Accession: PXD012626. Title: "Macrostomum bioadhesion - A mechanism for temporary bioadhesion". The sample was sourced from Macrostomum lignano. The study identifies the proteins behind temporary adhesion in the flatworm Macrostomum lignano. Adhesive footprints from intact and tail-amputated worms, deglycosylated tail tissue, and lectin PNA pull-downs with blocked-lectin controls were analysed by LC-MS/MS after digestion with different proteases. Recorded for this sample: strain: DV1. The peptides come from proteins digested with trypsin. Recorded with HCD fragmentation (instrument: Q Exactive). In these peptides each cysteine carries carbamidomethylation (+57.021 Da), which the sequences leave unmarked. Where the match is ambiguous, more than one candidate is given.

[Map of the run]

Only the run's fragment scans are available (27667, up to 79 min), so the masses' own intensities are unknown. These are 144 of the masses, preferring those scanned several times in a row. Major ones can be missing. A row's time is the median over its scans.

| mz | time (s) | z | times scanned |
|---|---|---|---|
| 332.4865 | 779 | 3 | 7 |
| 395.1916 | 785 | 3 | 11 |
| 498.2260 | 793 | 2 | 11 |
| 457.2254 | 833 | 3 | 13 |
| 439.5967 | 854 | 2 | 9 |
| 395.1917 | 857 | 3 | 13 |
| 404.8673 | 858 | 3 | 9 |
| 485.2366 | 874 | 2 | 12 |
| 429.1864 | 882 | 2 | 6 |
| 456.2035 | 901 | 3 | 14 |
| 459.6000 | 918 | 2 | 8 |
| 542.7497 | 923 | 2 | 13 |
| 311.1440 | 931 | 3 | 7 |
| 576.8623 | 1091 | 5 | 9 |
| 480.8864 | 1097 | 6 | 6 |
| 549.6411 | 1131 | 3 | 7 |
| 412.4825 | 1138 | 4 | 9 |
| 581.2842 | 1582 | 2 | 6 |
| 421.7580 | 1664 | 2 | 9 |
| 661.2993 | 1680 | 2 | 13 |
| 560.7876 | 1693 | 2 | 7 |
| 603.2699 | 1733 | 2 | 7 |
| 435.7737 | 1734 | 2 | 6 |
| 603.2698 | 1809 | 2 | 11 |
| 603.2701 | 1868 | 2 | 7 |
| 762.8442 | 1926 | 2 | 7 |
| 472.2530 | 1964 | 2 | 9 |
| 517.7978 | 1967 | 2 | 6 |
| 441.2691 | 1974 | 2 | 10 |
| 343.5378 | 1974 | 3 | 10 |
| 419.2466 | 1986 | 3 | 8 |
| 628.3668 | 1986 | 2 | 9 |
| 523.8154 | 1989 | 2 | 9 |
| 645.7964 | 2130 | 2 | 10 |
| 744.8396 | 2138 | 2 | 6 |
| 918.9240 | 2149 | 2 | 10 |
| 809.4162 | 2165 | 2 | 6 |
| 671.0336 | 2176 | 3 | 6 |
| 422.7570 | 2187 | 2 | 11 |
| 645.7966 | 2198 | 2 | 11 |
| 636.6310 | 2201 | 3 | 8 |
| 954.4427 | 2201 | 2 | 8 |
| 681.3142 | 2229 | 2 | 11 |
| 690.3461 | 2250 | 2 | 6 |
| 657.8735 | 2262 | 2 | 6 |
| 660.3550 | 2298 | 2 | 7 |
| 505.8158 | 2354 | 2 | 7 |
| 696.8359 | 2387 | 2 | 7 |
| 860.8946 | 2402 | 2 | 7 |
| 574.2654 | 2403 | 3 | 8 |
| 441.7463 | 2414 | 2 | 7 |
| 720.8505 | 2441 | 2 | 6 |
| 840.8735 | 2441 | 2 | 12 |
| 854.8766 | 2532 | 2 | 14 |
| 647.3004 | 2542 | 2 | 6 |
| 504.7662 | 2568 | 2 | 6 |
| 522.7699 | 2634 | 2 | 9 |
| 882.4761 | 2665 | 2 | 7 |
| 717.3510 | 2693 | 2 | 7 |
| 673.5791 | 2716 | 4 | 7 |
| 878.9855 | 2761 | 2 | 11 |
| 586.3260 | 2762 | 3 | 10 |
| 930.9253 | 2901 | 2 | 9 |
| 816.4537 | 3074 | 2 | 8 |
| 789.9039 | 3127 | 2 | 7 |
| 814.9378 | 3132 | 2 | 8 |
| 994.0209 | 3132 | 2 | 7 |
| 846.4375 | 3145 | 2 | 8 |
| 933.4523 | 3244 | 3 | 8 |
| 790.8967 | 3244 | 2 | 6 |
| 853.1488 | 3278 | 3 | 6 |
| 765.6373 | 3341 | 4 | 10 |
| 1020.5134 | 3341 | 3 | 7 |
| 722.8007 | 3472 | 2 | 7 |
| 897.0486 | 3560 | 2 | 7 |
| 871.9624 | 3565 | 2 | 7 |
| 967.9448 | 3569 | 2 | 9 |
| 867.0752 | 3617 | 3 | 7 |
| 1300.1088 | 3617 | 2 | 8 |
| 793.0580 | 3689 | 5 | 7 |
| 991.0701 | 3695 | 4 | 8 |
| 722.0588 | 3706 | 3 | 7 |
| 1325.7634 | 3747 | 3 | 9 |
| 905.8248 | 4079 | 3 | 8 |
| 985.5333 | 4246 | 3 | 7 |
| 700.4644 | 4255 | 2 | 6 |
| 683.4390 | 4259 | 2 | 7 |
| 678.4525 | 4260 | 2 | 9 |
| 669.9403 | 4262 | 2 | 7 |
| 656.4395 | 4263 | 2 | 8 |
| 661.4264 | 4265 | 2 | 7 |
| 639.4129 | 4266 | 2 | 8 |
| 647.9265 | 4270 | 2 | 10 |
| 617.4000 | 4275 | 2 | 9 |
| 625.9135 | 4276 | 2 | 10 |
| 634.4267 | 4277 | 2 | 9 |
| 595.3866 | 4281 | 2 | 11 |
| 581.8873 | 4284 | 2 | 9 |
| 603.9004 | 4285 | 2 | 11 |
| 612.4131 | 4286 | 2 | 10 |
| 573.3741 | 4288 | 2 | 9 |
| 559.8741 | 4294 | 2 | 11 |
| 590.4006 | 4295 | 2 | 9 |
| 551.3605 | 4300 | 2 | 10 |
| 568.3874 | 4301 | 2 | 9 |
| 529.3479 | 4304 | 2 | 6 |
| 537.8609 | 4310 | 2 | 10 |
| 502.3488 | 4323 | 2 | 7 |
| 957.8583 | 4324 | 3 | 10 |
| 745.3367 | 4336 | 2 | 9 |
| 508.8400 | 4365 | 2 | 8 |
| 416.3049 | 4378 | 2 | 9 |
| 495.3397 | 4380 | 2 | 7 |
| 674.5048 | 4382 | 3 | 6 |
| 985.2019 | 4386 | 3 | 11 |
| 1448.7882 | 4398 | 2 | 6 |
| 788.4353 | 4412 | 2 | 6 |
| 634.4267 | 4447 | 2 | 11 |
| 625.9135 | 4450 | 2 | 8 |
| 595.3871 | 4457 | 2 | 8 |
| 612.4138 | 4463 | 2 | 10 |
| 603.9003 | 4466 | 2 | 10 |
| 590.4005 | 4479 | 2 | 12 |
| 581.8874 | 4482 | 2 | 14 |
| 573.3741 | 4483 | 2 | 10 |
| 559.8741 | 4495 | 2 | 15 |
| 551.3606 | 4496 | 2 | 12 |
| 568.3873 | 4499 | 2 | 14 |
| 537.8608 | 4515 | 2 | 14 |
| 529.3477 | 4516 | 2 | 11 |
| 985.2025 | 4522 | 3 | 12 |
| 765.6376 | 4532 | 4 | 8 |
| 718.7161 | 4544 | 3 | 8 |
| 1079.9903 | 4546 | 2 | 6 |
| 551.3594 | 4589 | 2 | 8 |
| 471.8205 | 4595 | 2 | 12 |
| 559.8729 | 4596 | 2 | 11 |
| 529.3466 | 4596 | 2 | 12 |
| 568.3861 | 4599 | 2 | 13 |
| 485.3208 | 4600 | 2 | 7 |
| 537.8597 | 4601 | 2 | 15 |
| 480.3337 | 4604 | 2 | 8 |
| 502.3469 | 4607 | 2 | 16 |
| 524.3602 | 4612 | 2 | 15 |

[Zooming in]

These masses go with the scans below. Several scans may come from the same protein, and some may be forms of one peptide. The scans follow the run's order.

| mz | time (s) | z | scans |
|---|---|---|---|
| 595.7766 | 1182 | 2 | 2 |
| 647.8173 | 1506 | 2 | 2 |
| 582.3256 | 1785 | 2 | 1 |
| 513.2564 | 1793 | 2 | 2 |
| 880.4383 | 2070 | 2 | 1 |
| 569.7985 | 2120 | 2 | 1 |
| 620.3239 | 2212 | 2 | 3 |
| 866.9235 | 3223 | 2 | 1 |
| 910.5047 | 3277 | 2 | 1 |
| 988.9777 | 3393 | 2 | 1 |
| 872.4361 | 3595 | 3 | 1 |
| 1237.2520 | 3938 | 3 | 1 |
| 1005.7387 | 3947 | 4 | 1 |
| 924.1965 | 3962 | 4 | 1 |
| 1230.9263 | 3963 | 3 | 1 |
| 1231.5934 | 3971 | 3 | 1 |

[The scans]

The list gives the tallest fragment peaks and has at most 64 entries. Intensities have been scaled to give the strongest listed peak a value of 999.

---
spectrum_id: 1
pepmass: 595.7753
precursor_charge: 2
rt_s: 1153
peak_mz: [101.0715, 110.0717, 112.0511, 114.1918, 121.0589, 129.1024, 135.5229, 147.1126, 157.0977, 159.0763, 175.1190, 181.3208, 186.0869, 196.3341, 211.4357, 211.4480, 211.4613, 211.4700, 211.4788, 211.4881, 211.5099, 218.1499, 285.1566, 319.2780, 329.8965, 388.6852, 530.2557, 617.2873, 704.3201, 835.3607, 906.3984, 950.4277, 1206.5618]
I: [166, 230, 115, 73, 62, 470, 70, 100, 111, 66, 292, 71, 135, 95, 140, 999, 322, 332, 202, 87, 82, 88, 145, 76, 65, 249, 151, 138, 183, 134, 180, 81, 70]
Rank 1: VGQAMSSPEER, 99%
Source protein: Dolichyl-diphosphooligosaccharide--protein glycosyltransferase subunit STT3A (BOX15_Mlig008489g1, A0A267FFB6)
Explained peaks:
129.1024 a2
175.1190 y1
704.3201 y6
906.3984 y8
101.0715 immonium Q
530.2557 y4
285.1566 b3
617.2873 y5
835.3607 y7
157.0977 b2

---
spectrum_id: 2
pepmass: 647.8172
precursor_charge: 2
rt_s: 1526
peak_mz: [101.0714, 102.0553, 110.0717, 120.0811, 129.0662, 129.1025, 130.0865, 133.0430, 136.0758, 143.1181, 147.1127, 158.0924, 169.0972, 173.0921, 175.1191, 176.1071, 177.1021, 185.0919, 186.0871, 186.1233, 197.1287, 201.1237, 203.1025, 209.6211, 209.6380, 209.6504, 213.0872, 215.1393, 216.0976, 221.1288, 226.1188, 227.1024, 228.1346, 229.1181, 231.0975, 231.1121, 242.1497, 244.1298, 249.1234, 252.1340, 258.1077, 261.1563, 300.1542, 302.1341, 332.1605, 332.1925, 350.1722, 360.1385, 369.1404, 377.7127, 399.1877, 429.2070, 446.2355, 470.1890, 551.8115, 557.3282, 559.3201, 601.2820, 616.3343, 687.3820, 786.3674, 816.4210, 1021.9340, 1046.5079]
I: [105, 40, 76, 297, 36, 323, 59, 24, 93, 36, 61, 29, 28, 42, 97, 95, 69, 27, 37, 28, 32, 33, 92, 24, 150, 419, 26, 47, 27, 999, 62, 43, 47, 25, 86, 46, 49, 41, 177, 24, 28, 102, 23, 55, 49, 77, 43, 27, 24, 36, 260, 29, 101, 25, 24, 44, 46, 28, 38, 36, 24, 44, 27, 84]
Rank 1: TFTEEQLNANK, 99%
Source protein: Uncharacterized protein (BOX15_Mlig015977g1, A0A267DB25)
Explained peaks:
221.1288 a2
129.1025 y1-H2O
120.0811 immonium F
249.1234 b2
101.0714 immonium Q
261.1563 y2
446.2355 y4
203.1025 internal-TE-CO
231.0975 internal-TE
1046.5079 y9
332.1925 y3
147.1127 y1
130.0865 y1-NH3
332.1605 b3-H2O
242.1497 internal-QL
228.1346 internal-LN
559.3201 y5
231.1121 b2-H2O
816.4210 y7
350.1722 b3
244.1298 y2-NH3
102.0553 immonium E
186.0871 internal-NA
687.3820 y6
429.2070 y4-NH3
158.0924 internal-NA-CO
258.1077 internal-EQ
360.1385 internal-TEE
213.0872 internal-TE-H2O

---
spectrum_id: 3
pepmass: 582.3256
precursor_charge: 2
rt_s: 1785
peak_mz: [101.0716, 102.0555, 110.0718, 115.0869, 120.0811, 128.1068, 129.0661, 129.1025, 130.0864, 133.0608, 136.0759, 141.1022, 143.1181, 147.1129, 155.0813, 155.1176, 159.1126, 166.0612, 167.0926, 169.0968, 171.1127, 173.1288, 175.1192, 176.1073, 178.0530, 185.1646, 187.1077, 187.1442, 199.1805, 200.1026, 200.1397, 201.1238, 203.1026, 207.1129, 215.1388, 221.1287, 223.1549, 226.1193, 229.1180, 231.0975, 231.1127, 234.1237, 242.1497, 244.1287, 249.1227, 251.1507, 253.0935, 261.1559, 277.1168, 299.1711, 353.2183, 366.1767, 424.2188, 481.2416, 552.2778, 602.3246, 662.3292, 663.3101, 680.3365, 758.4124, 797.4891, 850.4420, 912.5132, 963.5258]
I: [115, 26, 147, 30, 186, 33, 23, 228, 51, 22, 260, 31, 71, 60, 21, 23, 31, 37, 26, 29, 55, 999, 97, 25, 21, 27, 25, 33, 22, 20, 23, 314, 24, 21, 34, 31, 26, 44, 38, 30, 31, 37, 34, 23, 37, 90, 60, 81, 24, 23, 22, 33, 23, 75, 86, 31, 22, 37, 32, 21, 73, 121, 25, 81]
Rank 1: TVIGLQAGYNK, 99%
Source protein: Uncharacterized protein (BOX15_Mlig015977g1, A0A267DB25)
Explained peaks:
173.1288 a2
201.1238 b2
136.0759 immonium Y
129.1025 y1-H2O
850.4420 y8
101.0716 immonium Q
552.2778 y5
963.5258 y9
261.1559 y2
481.2416 y4
143.1181 internal-IG-CO
147.1129 y1
171.1127 internal-IG
130.0864 y1-NH3
663.3101 y6-NH3
242.1497 internal-LQ
680.3365 y6
424.2188 y3
299.1711 internal-GLQ
129.0661 internal-AG
244.1287 y2-NH3
353.2183 b4-H2O
200.1026 internal-QA

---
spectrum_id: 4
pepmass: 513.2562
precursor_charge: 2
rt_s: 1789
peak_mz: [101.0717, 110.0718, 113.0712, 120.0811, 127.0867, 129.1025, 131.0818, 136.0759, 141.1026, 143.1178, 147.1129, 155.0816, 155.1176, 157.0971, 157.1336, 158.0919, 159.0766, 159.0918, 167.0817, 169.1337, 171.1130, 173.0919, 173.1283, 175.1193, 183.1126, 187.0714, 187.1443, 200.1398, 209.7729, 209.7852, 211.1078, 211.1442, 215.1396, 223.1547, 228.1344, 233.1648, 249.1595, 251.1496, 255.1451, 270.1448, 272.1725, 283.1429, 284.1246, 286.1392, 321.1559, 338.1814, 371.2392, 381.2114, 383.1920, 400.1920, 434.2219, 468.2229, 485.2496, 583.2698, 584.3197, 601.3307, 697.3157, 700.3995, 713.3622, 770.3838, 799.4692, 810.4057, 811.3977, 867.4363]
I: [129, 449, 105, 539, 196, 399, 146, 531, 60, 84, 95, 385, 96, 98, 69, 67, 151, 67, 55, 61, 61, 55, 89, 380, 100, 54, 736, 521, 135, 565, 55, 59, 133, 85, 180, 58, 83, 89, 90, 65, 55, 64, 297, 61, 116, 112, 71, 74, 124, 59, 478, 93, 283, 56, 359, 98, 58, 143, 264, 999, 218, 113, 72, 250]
Rank 1: ASPGEVFYR, 99%
Source protein: F-ATPase delta subunit (BOX15_Mlig029582g4, A0A267ERI7)
Explained peaks:
770.3838 y6
120.0811 immonium F
136.0759 immonium Y
434.2219 y7²⁺
155.0816 internal-PG
175.1193 y1
584.3197 y4
284.1246 internal-PGE
485.2496 y3
713.3622 y5
867.4363 y7
127.0867 internal-PG-CO
228.1344 a3
159.0766 b2
131.0818 a2
383.1920 internal-PGEV
321.1559 y2-NH3
338.1814 y2
468.2229 y3-NH3
158.0919 y1-NH3
286.1392 internal-GEV
187.0714 internal-GE

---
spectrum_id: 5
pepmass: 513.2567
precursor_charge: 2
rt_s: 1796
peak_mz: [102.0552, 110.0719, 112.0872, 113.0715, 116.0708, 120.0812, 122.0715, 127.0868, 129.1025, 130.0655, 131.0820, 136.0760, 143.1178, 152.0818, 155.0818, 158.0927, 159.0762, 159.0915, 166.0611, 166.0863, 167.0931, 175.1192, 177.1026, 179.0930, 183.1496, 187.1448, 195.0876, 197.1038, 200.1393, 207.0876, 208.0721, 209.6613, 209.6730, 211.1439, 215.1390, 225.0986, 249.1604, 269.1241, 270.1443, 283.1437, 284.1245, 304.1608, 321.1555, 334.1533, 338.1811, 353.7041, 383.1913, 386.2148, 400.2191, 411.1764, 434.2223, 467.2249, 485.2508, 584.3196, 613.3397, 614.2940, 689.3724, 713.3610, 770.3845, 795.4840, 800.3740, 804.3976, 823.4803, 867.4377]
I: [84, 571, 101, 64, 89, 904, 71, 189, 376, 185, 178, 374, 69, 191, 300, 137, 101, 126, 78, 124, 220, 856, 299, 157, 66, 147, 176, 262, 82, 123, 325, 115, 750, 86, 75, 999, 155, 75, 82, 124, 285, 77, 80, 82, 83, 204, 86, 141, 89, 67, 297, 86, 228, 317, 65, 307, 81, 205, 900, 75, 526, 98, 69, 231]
The same precursor as scan 4 and at about the same time. Shared peaks include that scan's y1, y2, y3, y4, y5, y6, y7 and y7²⁺.
Rank 1: ASPGEVFYR, 99%
Source protein: F-ATPase delta subunit (BOX15_Mlig029582g4, A0A267ERI7)
Explained peaks:
120.0812 immonium F
770.3845 y6
175.1192 y1
136.0760 immonium Y
584.3196 y4
434.2223 y7²⁺
284.1245 internal-PGE
867.4377 y7
485.2508 y3
713.3610 y5
131.0820 a2
158.0927 y1-NH3
112.0872 immonium R-NH3
159.0762 b2
383.1913 internal-PGEV
102.0552 immonium E
338.1811 y2
321.1555 y2-NH3

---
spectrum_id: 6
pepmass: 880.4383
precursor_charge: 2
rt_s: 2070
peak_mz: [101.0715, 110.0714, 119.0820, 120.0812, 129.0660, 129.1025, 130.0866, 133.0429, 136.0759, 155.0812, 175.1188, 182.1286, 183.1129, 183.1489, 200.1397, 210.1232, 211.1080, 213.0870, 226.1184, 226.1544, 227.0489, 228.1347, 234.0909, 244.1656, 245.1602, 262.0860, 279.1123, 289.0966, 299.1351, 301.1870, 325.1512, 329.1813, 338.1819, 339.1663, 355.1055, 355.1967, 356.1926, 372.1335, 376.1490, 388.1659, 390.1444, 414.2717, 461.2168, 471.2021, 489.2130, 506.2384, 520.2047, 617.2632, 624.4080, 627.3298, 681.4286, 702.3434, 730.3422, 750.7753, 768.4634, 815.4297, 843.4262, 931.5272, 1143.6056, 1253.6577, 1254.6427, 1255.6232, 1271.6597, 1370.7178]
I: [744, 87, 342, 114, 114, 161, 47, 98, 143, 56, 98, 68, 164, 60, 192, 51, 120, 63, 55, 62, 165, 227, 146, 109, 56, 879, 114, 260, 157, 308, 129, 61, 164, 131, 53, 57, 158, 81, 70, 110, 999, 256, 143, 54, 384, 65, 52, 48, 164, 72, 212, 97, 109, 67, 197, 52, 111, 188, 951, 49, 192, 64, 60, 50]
Rank 1: TCQVQPDYSGPILGPK, 99%
Source protein: Uncharacterized protein (BOX15_Mlig015977g1, A0A267DB25)
Explained peaks:
390.1444 b3
1143.6056 y11
262.0860 b2
101.0715 immonium Q
489.2130 b4
301.1870 y3
289.0966 internal-CQ
414.2717 y4
228.1347 internal-QV
681.4286 y7
768.4634 y8
200.1397 internal-QV-CO
1254.6427 y12-NH3
931.5272 y9
624.4080 y6
129.1025 y1-H2O
356.1926 internal-QVQ
234.0909 a2
461.2168 a4
136.0759 immonium Y
388.1659 internal-CQV
244.1656 y2
133.0429 immonium C(cam)
372.1335 b3-H2O
627.3298 y12-H2O²⁺
376.1490 internal-PDY
213.0870 internal-PD
226.1544 y2-H2O
1271.6597 y12
355.1967 internal-SGPI
155.0812 internal-GP
226.1184 internal-QP
471.2021 b4-H2O
520.2047 internal-PDYSG
1253.6577 y12-H2O
130.0866 y1-NH3

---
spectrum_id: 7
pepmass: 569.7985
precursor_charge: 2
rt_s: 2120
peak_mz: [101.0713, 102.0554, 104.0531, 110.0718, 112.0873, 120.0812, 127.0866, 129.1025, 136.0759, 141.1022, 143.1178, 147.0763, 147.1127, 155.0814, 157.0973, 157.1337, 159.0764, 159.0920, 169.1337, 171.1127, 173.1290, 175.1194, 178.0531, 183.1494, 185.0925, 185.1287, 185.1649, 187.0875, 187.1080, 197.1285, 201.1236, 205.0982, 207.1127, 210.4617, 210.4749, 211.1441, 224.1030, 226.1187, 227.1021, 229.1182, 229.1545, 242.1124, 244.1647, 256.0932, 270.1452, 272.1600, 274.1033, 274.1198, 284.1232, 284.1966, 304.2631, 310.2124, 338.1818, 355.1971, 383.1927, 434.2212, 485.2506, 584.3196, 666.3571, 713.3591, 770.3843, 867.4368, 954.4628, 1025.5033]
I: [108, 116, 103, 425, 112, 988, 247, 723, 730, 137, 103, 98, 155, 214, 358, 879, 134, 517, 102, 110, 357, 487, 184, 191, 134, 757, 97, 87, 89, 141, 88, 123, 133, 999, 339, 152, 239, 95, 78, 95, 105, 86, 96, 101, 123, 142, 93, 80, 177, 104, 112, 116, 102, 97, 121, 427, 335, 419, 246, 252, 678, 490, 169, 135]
Against scan 5, this peptide measures about 113.08 Da heavier. Shared peaks include that scan's y1, y2, y3, y4, y5, y6, y7 and y7²⁺. Moved by the same mass: scan 5's b2 to 272.1600 (b3 here).
Rank 1: LASPGEVFYR, 99%
Source protein: F-ATPase delta subunit (BOX15_Mlig029582g4, A0A267ERI7)
Explained peaks:
120.0812 immonium F
157.1337 a2
185.1287 b2
136.0759 immonium Y
770.3843 y6
867.4368 y7
175.1194 y1
434.2212 y7²⁺
584.3196 y4
157.0973 internal-SP-CO
485.2506 y3
713.3591 y5
127.0866 internal-PG-CO
224.1030 internal-SPG-H2O
155.0814 internal-PG
284.1232 internal-PGE
954.4628 y8
272.1600 b3
1025.5033 y9
185.0925 internal-SP
159.0764 internal-AS
383.1927 internal-PGEV
102.0554 immonium E
112.0873 immonium R-NH3
338.1818 y2
244.1647 a3
229.1182 internal-EV
201.1236 internal-EV-CO
242.1124 internal-SPG

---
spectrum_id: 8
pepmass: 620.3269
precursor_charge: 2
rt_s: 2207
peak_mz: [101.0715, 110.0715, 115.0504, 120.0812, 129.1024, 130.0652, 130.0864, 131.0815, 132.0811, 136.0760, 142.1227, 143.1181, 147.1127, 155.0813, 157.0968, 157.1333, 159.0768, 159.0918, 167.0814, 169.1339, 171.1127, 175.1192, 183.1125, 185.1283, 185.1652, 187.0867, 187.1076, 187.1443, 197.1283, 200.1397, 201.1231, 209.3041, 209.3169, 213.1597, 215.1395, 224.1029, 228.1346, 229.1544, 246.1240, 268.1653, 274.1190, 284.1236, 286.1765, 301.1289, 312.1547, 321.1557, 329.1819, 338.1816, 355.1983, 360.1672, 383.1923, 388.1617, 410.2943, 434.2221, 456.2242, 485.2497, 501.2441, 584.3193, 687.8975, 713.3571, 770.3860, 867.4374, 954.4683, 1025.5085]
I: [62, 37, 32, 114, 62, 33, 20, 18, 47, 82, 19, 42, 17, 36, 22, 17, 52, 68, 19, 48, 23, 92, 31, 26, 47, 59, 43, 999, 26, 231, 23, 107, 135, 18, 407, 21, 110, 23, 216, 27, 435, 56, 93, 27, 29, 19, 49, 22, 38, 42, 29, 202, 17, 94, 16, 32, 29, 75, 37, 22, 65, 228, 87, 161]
Against scan 7, the neutral mass is about 101.06 Da heavier. The peaks in common include that scan's y3, y4, y5, y6, y7, y7²⁺, y8 and y9.
Rank 1: TLASPGEVFYR, 90%
Source protein: F-ATPase delta subunit (BOX15_Mlig029582g4, A0A267ERI7)
Explained peaks:
187.1443 a2
215.1395 b2
867.4374 y7
1025.5085 y9
120.0812 immonium F
434.2221 y7²⁺
286.1765 b3
175.1192 y1
954.4683 y8
136.0760 immonium Y
584.3193 y4
770.3860 y6
284.1236 internal-PGE
159.0768 internal-AS
355.1983 b4-H2O
155.0813 internal-PG
485.2497 y3
383.1923 internal-PGEV
268.1653 b3-H2O
197.1283 b2-H2O
185.1283 internal-LA
713.3571 y5
338.1816 y2
321.1557 y2-NH3
131.0815 internal-AS-CO
157.1333 internal-LA-CO

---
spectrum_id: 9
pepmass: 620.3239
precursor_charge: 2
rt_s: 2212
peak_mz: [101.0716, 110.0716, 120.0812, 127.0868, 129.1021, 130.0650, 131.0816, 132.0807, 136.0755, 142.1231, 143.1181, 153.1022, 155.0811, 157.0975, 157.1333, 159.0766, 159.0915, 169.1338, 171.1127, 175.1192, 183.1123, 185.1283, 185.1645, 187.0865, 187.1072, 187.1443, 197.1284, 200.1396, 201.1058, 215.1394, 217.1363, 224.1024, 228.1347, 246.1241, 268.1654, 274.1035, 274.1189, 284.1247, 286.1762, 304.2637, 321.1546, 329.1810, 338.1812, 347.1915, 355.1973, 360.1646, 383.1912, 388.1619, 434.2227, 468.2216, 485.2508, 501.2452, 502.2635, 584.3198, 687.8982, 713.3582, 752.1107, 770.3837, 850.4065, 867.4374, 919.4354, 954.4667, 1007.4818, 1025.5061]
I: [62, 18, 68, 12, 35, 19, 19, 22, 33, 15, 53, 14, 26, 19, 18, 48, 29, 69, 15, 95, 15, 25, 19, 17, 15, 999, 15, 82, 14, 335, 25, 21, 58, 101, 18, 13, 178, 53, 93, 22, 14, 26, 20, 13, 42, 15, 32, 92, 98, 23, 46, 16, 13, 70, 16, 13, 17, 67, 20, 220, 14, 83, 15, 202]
The same precursor as scan 8 and at about the same time. Shared peaks include scan 8's y3, y4, y5, y6, y7, y7²⁺, y8 and y9.
Rank 1: TLASPGEVFYR, 99%
Source protein: F-ATPase delta subunit (BOX15_Mlig029582g4, A0A267ERI7)
Explained peaks:
187.1443 a2
215.1394 b2
867.4374 y7
1025.5061 y9
434.2227 y7²⁺
175.1192 y1
286.1762 b3
954.4667 y8
584.3198 y4
120.0812 immonium F
770.3837 y6
284.1247 internal-PGE
159.0766 internal-AS
485.2508 y3
355.1973 b4-H2O
136.0755 immonium Y
383.1912 internal-PGEV
155.0811 internal-PG
185.1283 internal-LA
468.2216 y3-NH3
338.1812 y2
850.4065 y7-NH3
131.0816 internal-AS-CO
268.1654 b3-H2O
157.1333 internal-LA-CO
197.1284 b2-H2O
321.1546 y2-NH3
713.3582 y5
127.0868 internal-PG-CO

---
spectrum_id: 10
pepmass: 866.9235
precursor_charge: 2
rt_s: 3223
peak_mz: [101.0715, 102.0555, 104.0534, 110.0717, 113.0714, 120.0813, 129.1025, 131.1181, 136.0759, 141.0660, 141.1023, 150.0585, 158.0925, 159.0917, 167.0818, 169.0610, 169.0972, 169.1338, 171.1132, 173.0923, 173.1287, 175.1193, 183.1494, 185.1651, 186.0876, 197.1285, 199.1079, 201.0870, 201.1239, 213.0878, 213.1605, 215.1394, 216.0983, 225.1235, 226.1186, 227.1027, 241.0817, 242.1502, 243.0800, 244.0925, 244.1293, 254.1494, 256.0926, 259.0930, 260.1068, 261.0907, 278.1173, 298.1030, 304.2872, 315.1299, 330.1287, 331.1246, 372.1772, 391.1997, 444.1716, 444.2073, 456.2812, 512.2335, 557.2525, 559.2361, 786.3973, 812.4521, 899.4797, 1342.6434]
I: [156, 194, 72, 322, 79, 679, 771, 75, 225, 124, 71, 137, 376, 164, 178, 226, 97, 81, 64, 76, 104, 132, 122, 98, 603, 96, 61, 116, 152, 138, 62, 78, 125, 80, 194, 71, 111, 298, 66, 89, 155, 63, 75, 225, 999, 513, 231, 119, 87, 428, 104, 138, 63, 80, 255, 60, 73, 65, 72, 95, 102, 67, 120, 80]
Rank 1: NAEELSQDLDKVIQM, 99%
Source protein: Uncharacterized protein (BOX15_Mlig022408g2, A0A267GLT0)
Explained peaks:
260.1068 y2-H2O
186.0876 b2
261.0907 y2-NH3
315.1299 b3
158.0925 a2
444.1716 b4
278.1173 y2
169.0610 b2-NH3
102.0555 immonium E
101.0715 immonium Q
331.1246 internal-SQD
150.0585 y1
298.1030 b3-NH3
330.1287 internal-AEE
1342.6434 b12
391.1997 y3
456.2812 internal-LDKV
557.2525 b5
104.0534 immonium M
372.1772 internal-EEL
444.2073 internal-LSQD

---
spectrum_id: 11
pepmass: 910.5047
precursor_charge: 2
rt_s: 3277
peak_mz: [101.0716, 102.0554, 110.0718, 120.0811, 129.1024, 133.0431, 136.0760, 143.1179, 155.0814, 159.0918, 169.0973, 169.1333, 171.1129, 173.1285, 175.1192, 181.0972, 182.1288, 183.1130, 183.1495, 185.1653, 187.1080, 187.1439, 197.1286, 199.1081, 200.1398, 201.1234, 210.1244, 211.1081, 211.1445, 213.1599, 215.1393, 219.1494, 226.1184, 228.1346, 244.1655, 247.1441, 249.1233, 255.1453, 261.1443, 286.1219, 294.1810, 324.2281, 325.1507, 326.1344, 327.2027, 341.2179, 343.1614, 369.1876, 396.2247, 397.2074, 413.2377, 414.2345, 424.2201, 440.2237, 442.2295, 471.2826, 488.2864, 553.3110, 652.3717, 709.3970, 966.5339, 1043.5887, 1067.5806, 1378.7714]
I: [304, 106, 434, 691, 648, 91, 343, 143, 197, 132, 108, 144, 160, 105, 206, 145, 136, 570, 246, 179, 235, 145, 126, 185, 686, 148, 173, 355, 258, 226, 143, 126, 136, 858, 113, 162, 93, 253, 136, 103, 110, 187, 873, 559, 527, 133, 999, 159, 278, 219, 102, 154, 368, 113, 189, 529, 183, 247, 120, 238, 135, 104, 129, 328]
Rank 1: QVDVPTLTGSIGVLANHV, 90%
Source protein: F-ATPase delta subunit (BOX15_Mlig029582g4, A0A267ERI7)
Explained peaks:
343.1614 b3
325.1507 b3-H2O
228.1346 b2
200.1398 a2
183.1130 internal-SI-H2O
326.1344 b3-NH3
110.0718 immonium H
424.2201 b4-H2O
211.1081 b2-NH3
1378.7714 y14
101.0716 a1
255.1453 y2
553.3110 y5
709.3970 y7
213.1599 internal-VL
442.2295 b4
199.1081 internal-PT
185.1653 internal-VL-CO
210.1244 b2-H2O
171.1129 internal-IG
369.1876 y3
414.2345 a4
201.1234 internal-SI
187.1439 internal-TL-CO
181.0972 internal-PT-H2O
169.1333 internal-VP-CO
215.1393 internal-TL
143.1179 internal-IG-CO
966.5339 y10
341.2179 internal-GVLA
1067.5806 y11
197.1286 internal-VP
652.3717 y6
440.2237 y4
173.1285 internal-SI-CO
413.2377 internal-PTLT

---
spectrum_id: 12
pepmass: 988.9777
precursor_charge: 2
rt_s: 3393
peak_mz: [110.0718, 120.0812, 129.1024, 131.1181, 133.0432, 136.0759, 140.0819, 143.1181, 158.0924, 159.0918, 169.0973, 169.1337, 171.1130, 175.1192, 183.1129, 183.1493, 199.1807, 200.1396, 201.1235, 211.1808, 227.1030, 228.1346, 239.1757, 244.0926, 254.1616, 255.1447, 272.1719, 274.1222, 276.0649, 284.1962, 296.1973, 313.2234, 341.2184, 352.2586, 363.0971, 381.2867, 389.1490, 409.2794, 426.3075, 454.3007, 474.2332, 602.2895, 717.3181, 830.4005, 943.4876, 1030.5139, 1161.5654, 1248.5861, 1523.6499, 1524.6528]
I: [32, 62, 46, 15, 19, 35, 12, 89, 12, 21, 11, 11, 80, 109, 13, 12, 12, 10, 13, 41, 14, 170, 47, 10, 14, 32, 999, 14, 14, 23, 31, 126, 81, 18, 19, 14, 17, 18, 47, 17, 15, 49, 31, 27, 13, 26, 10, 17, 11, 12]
Rank 1: GLGLLCDSMSLLDQSDPR, 99%
Source protein: Uncharacterized protein (BOX15_Mlig022408g2, A0A267GLT0)
Explained peaks:
272.1719 y2
228.1346 b3
313.2234 a4
175.1192 y1
143.1181 a2
341.2184 b4
171.1130 b2
602.2895 y5
426.3075 a5
255.1447 y2-NH3
717.3181 y6
830.4005 y7
1030.5139 y9
284.1962 internal-LGL
133.0432 immonium C(cam)
363.0971 internal-CDS
1248.5861 y11
389.1490 internal-LCD
454.3007 b5
474.2332 y4
254.1616 y2-H2O
274.1222 internal-LC
276.0649 internal-CD
183.1129 internal-SL-H2O
201.1235 internal-SL
943.4876 y8
158.0924 y1-NH3
1524.6528 y13 M+1
1523.6499 y13
244.0926 internal-DQ
200.1396 a3
1161.5654 y10

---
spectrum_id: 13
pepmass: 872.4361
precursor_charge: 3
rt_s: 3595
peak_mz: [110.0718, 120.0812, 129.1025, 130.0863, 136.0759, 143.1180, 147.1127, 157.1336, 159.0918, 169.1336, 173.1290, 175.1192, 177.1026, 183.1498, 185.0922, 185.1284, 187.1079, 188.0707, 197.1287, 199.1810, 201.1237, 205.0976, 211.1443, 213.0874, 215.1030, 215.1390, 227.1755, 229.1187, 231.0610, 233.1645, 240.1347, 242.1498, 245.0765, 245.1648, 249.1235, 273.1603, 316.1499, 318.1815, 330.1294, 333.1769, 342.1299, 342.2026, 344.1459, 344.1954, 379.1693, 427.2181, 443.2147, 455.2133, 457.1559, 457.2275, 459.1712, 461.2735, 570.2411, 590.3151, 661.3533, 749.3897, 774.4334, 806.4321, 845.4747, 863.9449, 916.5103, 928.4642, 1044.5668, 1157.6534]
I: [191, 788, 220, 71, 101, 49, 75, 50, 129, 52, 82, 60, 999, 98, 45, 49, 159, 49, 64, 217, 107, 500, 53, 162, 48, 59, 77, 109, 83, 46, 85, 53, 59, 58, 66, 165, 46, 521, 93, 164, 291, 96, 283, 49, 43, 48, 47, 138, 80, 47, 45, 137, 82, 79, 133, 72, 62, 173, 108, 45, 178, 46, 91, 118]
Rank 1: no confident match

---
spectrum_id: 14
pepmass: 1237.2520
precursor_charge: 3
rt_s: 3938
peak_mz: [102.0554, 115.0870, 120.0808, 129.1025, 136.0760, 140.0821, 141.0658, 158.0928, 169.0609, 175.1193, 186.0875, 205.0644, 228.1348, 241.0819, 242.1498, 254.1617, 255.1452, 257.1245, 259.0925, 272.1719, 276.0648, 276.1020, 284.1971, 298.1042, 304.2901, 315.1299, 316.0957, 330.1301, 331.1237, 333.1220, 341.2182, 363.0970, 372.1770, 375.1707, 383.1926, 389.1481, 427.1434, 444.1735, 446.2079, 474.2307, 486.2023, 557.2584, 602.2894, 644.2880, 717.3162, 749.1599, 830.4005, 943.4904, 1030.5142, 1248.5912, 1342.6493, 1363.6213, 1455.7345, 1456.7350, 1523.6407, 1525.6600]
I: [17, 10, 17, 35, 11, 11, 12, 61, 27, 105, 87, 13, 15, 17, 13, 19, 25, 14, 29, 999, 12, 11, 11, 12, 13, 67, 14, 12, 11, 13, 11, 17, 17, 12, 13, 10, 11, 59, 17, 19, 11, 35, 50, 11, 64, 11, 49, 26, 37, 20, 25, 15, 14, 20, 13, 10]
Rank 1: NAEELSQDLDKVIQ(+0.98)M(+15.99)GLGLLCDSMSLLDQSDPR picked at isotope +2, 70%; NAEELSQDLDKVIQM(+15.99)GLGLLCDSMSLLDQSDPR picked at isotope +3, 20%
Deamidation and a 13C precursor both add about 1 Da.
Source protein: Uncharacterized protein (BOX15_Mlig022408g2, A0A267GLT0)
Explained peaks, assuming the first:
272.1719 y2
175.1193 y1
186.0875 b2
315.1299 b3
717.3162 y6
158.0928 a2
444.1735 b4
602.2894 y5
830.4005 y7
1030.5142 y9
557.2584 b5
259.0925 internal-EE
169.0609 b2-NH3
943.4904 y8
255.1452 y2-NH3
1342.6493 b12
1248.5912 y11
1456.7350 b13 M+1
474.2307 y4
254.1617 y2-H2O
102.0554 immonium E
363.0970 internal-CDS
241.0819 internal-EE-H2O
372.1770 internal-EEL
1363.6213 y12
228.1348 internal-GLG
1455.7345 b13
1523.6407 y13
205.0644 internal-M(+15.99)G
375.1707 internal-M(+15.99)GLG
330.1301 internal-AEE
298.1042 b3-NH3
276.0648 internal-CD
427.1434 b4-NH3
644.2880 b6
331.1237 internal-SQD
341.2182 internal-GLGL
284.1971 internal-LGL
389.1481 internal-LCD

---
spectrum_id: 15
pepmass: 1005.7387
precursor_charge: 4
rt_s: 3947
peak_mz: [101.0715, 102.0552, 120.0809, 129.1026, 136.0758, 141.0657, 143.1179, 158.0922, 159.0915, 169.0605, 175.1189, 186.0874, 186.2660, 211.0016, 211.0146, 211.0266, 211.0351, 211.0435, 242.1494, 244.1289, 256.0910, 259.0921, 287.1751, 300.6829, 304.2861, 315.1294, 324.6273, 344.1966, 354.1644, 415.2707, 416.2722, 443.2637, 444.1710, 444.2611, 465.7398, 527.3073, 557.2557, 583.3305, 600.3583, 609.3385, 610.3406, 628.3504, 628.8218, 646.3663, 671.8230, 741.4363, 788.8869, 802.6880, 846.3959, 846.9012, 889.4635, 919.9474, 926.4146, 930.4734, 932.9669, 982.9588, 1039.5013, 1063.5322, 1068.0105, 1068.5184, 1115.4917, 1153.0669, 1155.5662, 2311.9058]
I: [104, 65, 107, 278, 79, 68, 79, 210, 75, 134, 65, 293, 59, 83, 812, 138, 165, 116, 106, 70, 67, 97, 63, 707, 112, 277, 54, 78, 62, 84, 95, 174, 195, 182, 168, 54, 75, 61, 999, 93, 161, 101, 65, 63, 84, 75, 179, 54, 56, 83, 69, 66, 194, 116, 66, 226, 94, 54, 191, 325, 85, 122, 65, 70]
Compared with scan 10, this peptide measures about 2287.09 Da heavier. The peaks in common include scan 10's b2, b3, b4 and b5.
Rank 1: NAEELSQDLDKVIQ(+0.98)MGLGLLCDSMSLLDQSDPRTAR, 65%; NAEELSQDLDKVIQMGLGLLCDSMSLLDQSDPRTAR picked at isotope +1, 15%; NAEELSQ(+0.98)DLDKVIQMGLGLLCDSMSLLDQSDPRTAR, 10%
Deamidation and a 13C precursor both add about 1 Da.
Source protein: Uncharacterized protein (BOX15_Mlig022408g2, A0A267GLT0)
Explained peaks, assuming the first:
600.3583 y5
300.6829 y5²⁺
1068.5184 y19²⁺ M+1
186.0874 b2
315.1294 b3
982.9588 y17²⁺
158.0922 a2
444.1710 b4
926.4146 y16²⁺
1068.0105 y19²⁺
788.8869 y14²⁺
465.7398 y8²⁺
169.0605 b2-NH3
1153.0669 y21²⁺
930.4734 y8
101.0715 immonium Q
259.0921 internal-EE
1039.5013 y18²⁺
1115.4917 b10
671.8230 b12²⁺
846.9012 y15²⁺ M+1
557.2557 b5
244.1289 internal-DK
102.0552 immonium E
175.1189 y1
583.3305 y5-NH3
846.3959 y15²⁺

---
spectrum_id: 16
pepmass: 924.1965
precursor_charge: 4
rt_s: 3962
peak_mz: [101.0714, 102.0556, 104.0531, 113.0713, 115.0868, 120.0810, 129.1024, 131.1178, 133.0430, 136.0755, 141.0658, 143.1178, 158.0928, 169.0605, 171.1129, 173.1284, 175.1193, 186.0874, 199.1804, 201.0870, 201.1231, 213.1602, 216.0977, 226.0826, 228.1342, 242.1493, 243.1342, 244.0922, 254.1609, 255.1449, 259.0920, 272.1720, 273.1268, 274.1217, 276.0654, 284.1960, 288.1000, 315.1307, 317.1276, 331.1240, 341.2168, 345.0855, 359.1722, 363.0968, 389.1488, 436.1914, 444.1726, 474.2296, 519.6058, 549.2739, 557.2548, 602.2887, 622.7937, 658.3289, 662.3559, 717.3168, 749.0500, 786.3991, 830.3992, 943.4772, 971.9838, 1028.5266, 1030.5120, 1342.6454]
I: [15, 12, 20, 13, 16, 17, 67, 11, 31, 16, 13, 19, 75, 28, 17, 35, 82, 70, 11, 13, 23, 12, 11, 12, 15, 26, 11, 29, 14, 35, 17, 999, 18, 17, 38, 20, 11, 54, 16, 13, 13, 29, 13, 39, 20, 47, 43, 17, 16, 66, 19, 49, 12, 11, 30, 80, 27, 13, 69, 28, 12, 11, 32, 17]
Rank 1: NAEELSQDLDKVIQMGLGLLCDSMSLLDQSDPR picked at isotope +3, 40%; NAEELSQDLDKVIQ(+0.98)MGLGLLCDSMSLLDQSDPR picked at isotope +2, 40%; NAEELSQ(+0.98)DLDKVIQMGLGLLCDSMSLLDQSDPR picked at isotope +2, 5%
Deamidation and a 13C precursor both add about 1 Da.
Source protein: Uncharacterized protein (BOX15_Mlig022408g2, A0A267GLT0)
Explained peaks, assuming the first:
272.1720 y2
175.1193 y1
717.3168 y6
158.0928 a2
186.0874 b2
830.3992 y7
315.1307 b3
602.2887 y5
444.1726 b4
363.0968 internal-CDS
276.0654 internal-CD
255.1449 y2-NH3
173.1284 internal-LS-CO
1030.5120 y9
133.0430 immonium C(cam)
244.0922 internal-QD
345.0855 internal-CDS-H2O
943.4772 y8
169.0605 b2-NH3
242.1493 internal-IQ
201.1231 internal-LS
389.1488 internal-LCD
284.1960 internal-LGL
104.0531 immonium M
143.1178 internal-GL-CO
557.2548 b5
274.1217 internal-LC
1342.6454 b12
474.2296 y4
259.0920 internal-EE
171.1129 internal-GL
317.1276 internal-QMG
101.0714 immonium Q
228.1342 internal-GLG
254.1609 y2-H2O
359.1722 internal-MGLG
341.2168 internal-VIQ
331.1240 internal-SQD
201.0870 internal-AE
102.0556 immonium E
213.1602 internal-VI
243.1342 internal-EL
216.0977 internal-SQ

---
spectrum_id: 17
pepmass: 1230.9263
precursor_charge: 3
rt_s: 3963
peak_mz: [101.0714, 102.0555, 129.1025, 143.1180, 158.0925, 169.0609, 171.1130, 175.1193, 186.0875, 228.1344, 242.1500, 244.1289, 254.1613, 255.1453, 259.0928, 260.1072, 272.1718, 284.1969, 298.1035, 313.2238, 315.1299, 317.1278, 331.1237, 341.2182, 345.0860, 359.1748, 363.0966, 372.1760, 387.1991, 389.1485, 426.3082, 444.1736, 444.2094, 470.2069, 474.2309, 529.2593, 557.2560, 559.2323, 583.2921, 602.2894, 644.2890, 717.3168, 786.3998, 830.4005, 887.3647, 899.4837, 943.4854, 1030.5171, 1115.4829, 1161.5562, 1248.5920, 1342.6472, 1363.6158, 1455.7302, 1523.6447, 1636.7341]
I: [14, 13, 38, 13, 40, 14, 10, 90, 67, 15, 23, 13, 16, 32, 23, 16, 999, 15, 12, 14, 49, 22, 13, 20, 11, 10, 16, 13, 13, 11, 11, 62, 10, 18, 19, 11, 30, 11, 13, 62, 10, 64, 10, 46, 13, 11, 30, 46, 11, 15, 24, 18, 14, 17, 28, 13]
Compared with scan 12, this peptide measures about 1713.82 Da heavier. Shared peaks include that scan's y5, y6, y7, y8, y9, y10, y11 and y13.
Rank 1: NAEELSQDLDKVIQMGLGLLCDSMSLLDQSDPR, 99%
Source protein: Uncharacterized protein (BOX15_Mlig022408g2, A0A267GLT0)
Explained peaks:
272.1718 y2
175.1193 y1
186.0875 b2
717.3168 y6
444.1736 b4
602.2894 y5
315.1299 b3
830.4005 y7
1030.5171 y9
158.0925 a2
255.1453 y2-NH3
943.4854 y8
557.2560 b5
1523.6447 y13
1248.5920 y11
259.0928 internal-EE
242.1500 internal-IQ
317.1278 internal-QMG
341.2182 internal-VIQ
474.2309 y4
1342.6472 b12
1455.7302 b13
254.1613 y2-H2O
363.0966 internal-CDS
260.1072 internal-QM
1161.5562 y10
284.1969 internal-LGL
228.1344 internal-GLG
101.0714 immonium Q
169.0609 b2-NH3
1363.6158 y12
387.1991 y3
102.0555 immonium E
331.1237 internal-SQD
143.1180 internal-GL-CO
244.1289 internal-DK
1636.7341 y14
372.1760 internal-EEL
298.1035 b3-NH3
389.1485 internal-LCD
1115.4829 b10
345.0860 internal-CDS-H2O
529.2593 a5
359.1748 internal-MGLG
171.1130 internal-GL
644.2890 b6
444.2094 internal-LSQD

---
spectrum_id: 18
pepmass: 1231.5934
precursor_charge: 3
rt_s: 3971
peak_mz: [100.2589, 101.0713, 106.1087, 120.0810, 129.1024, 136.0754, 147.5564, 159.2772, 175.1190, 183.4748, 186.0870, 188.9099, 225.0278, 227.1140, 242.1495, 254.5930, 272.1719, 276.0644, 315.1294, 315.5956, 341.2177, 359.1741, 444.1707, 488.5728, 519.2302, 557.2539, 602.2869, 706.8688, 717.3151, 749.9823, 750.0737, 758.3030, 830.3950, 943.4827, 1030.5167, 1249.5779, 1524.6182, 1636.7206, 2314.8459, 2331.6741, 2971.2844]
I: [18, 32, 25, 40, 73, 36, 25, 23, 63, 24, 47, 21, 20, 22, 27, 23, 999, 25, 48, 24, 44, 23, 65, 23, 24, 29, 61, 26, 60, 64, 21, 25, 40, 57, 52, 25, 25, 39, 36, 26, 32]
Rank 1: NAEELSQDLDKVIQMGLGLLCDSMSLLDQSDPR picked at isotope +2, 85%
Source protein: Uncharacterized protein (BOX15_Mlig022408g2, A0A267GLT0)
Explained peaks:
272.1719 y2
444.1707 b4
175.1190 y1
602.2869 y5
717.3151 y6
943.4827 y8
1030.5167 y9
315.1294 b3
186.0870 b2
341.2177 internal-VIQ
830.3950 y7
1636.7206 y14
101.0713 immonium Q
557.2539 b5
242.1495 internal-IQ
276.0644 internal-CD
359.1741 internal-MGLG

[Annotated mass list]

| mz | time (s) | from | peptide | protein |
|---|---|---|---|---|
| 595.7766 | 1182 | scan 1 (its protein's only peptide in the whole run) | VGQAMSSPEER | Dolichyl-diphosphooligosaccharide--protein glycosyltransferase subunit STT3A (A0A267FFB6) (rests on one peptide) |
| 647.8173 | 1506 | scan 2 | TFTEEQLNANK | Uncharacterized protein (A0A267DB25) |
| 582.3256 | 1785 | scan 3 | TVIGLQAGYNK | Uncharacterized protein (A0A267DB25) |
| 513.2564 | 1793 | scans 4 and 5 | ASPGEVFYR | F-ATPase delta subunit (A0A267ERI7) |
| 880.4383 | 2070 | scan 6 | TCQVQPDYSGPILGPK | Uncharacterized protein (A0A267DB25) |
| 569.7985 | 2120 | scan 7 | LASPGEVFYR | F-ATPase delta subunit (A0A267ERI7) |
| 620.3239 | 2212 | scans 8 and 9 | TLASPGEVFYR | F-ATPase delta subunit (A0A267ERI7) |
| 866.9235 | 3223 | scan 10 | NAEELSQDLDKVIQM | Uncharacterized protein (A0A267GLT0) |
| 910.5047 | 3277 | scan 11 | QVDVPTLTGSIGVLANHV | F-ATPase delta subunit (A0A267ERI7) |
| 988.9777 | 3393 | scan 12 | GLGLLCDSMSLLDQSDPR | Uncharacterized protein (A0A267GLT0) |
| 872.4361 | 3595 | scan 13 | unlabelled | - |
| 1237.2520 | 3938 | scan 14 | NAEELSQDLDKVIQ(+0.98)M(+15.99)GLGLLCDSMSLLDQSDPR picked at isotope +2 (uncertain) | Uncharacterized protein (A0A267GLT0) |
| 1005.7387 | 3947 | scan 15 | NAEELSQDLDKVIQ(+0.98)MGLGLLCDSMSLLDQSDPRTAR (uncertain) | Uncharacterized protein (A0A267GLT0) |
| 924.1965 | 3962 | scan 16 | NAEELSQDLDKVIQMGLGLLCDSMSLLDQSDPR picked at isotope +3 (uncertain) | Uncharacterized protein (A0A267GLT0) |
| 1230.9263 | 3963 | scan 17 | NAEELSQDLDKVIQMGLGLLCDSMSLLDQSDPR | Uncharacterized protein (A0A267GLT0) |
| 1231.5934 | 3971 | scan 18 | NAEELSQDLDKVIQMGLGLLCDSMSLLDQSDPR picked at isotope +2 | Uncharacterized protein (A0A267GLT0) |

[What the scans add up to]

- Scans 2, 3 and 6: 3 peptides of Uncharacterized protein (BOX15_Mlig015977g1, A0A267DB25). These scans cover residues 129-144 and 152-173 of its 190 residues.
- Scans 4, 5, 7, 8, 9 and 11: 4 peptides of F-ATPase delta subunit (BOX15_Mlig029582g4, A0A267ERI7). These scans cover residues 258-268 and 274-291 of its 388 residues.
- Scans 10, 12, 14, 15, 16, 17 and 18: 4 peptides of Uncharacterized protein (BOX15_Mlig022408g2, A0A267GLT0). These scans cover residues 66-101 of its 111 residues.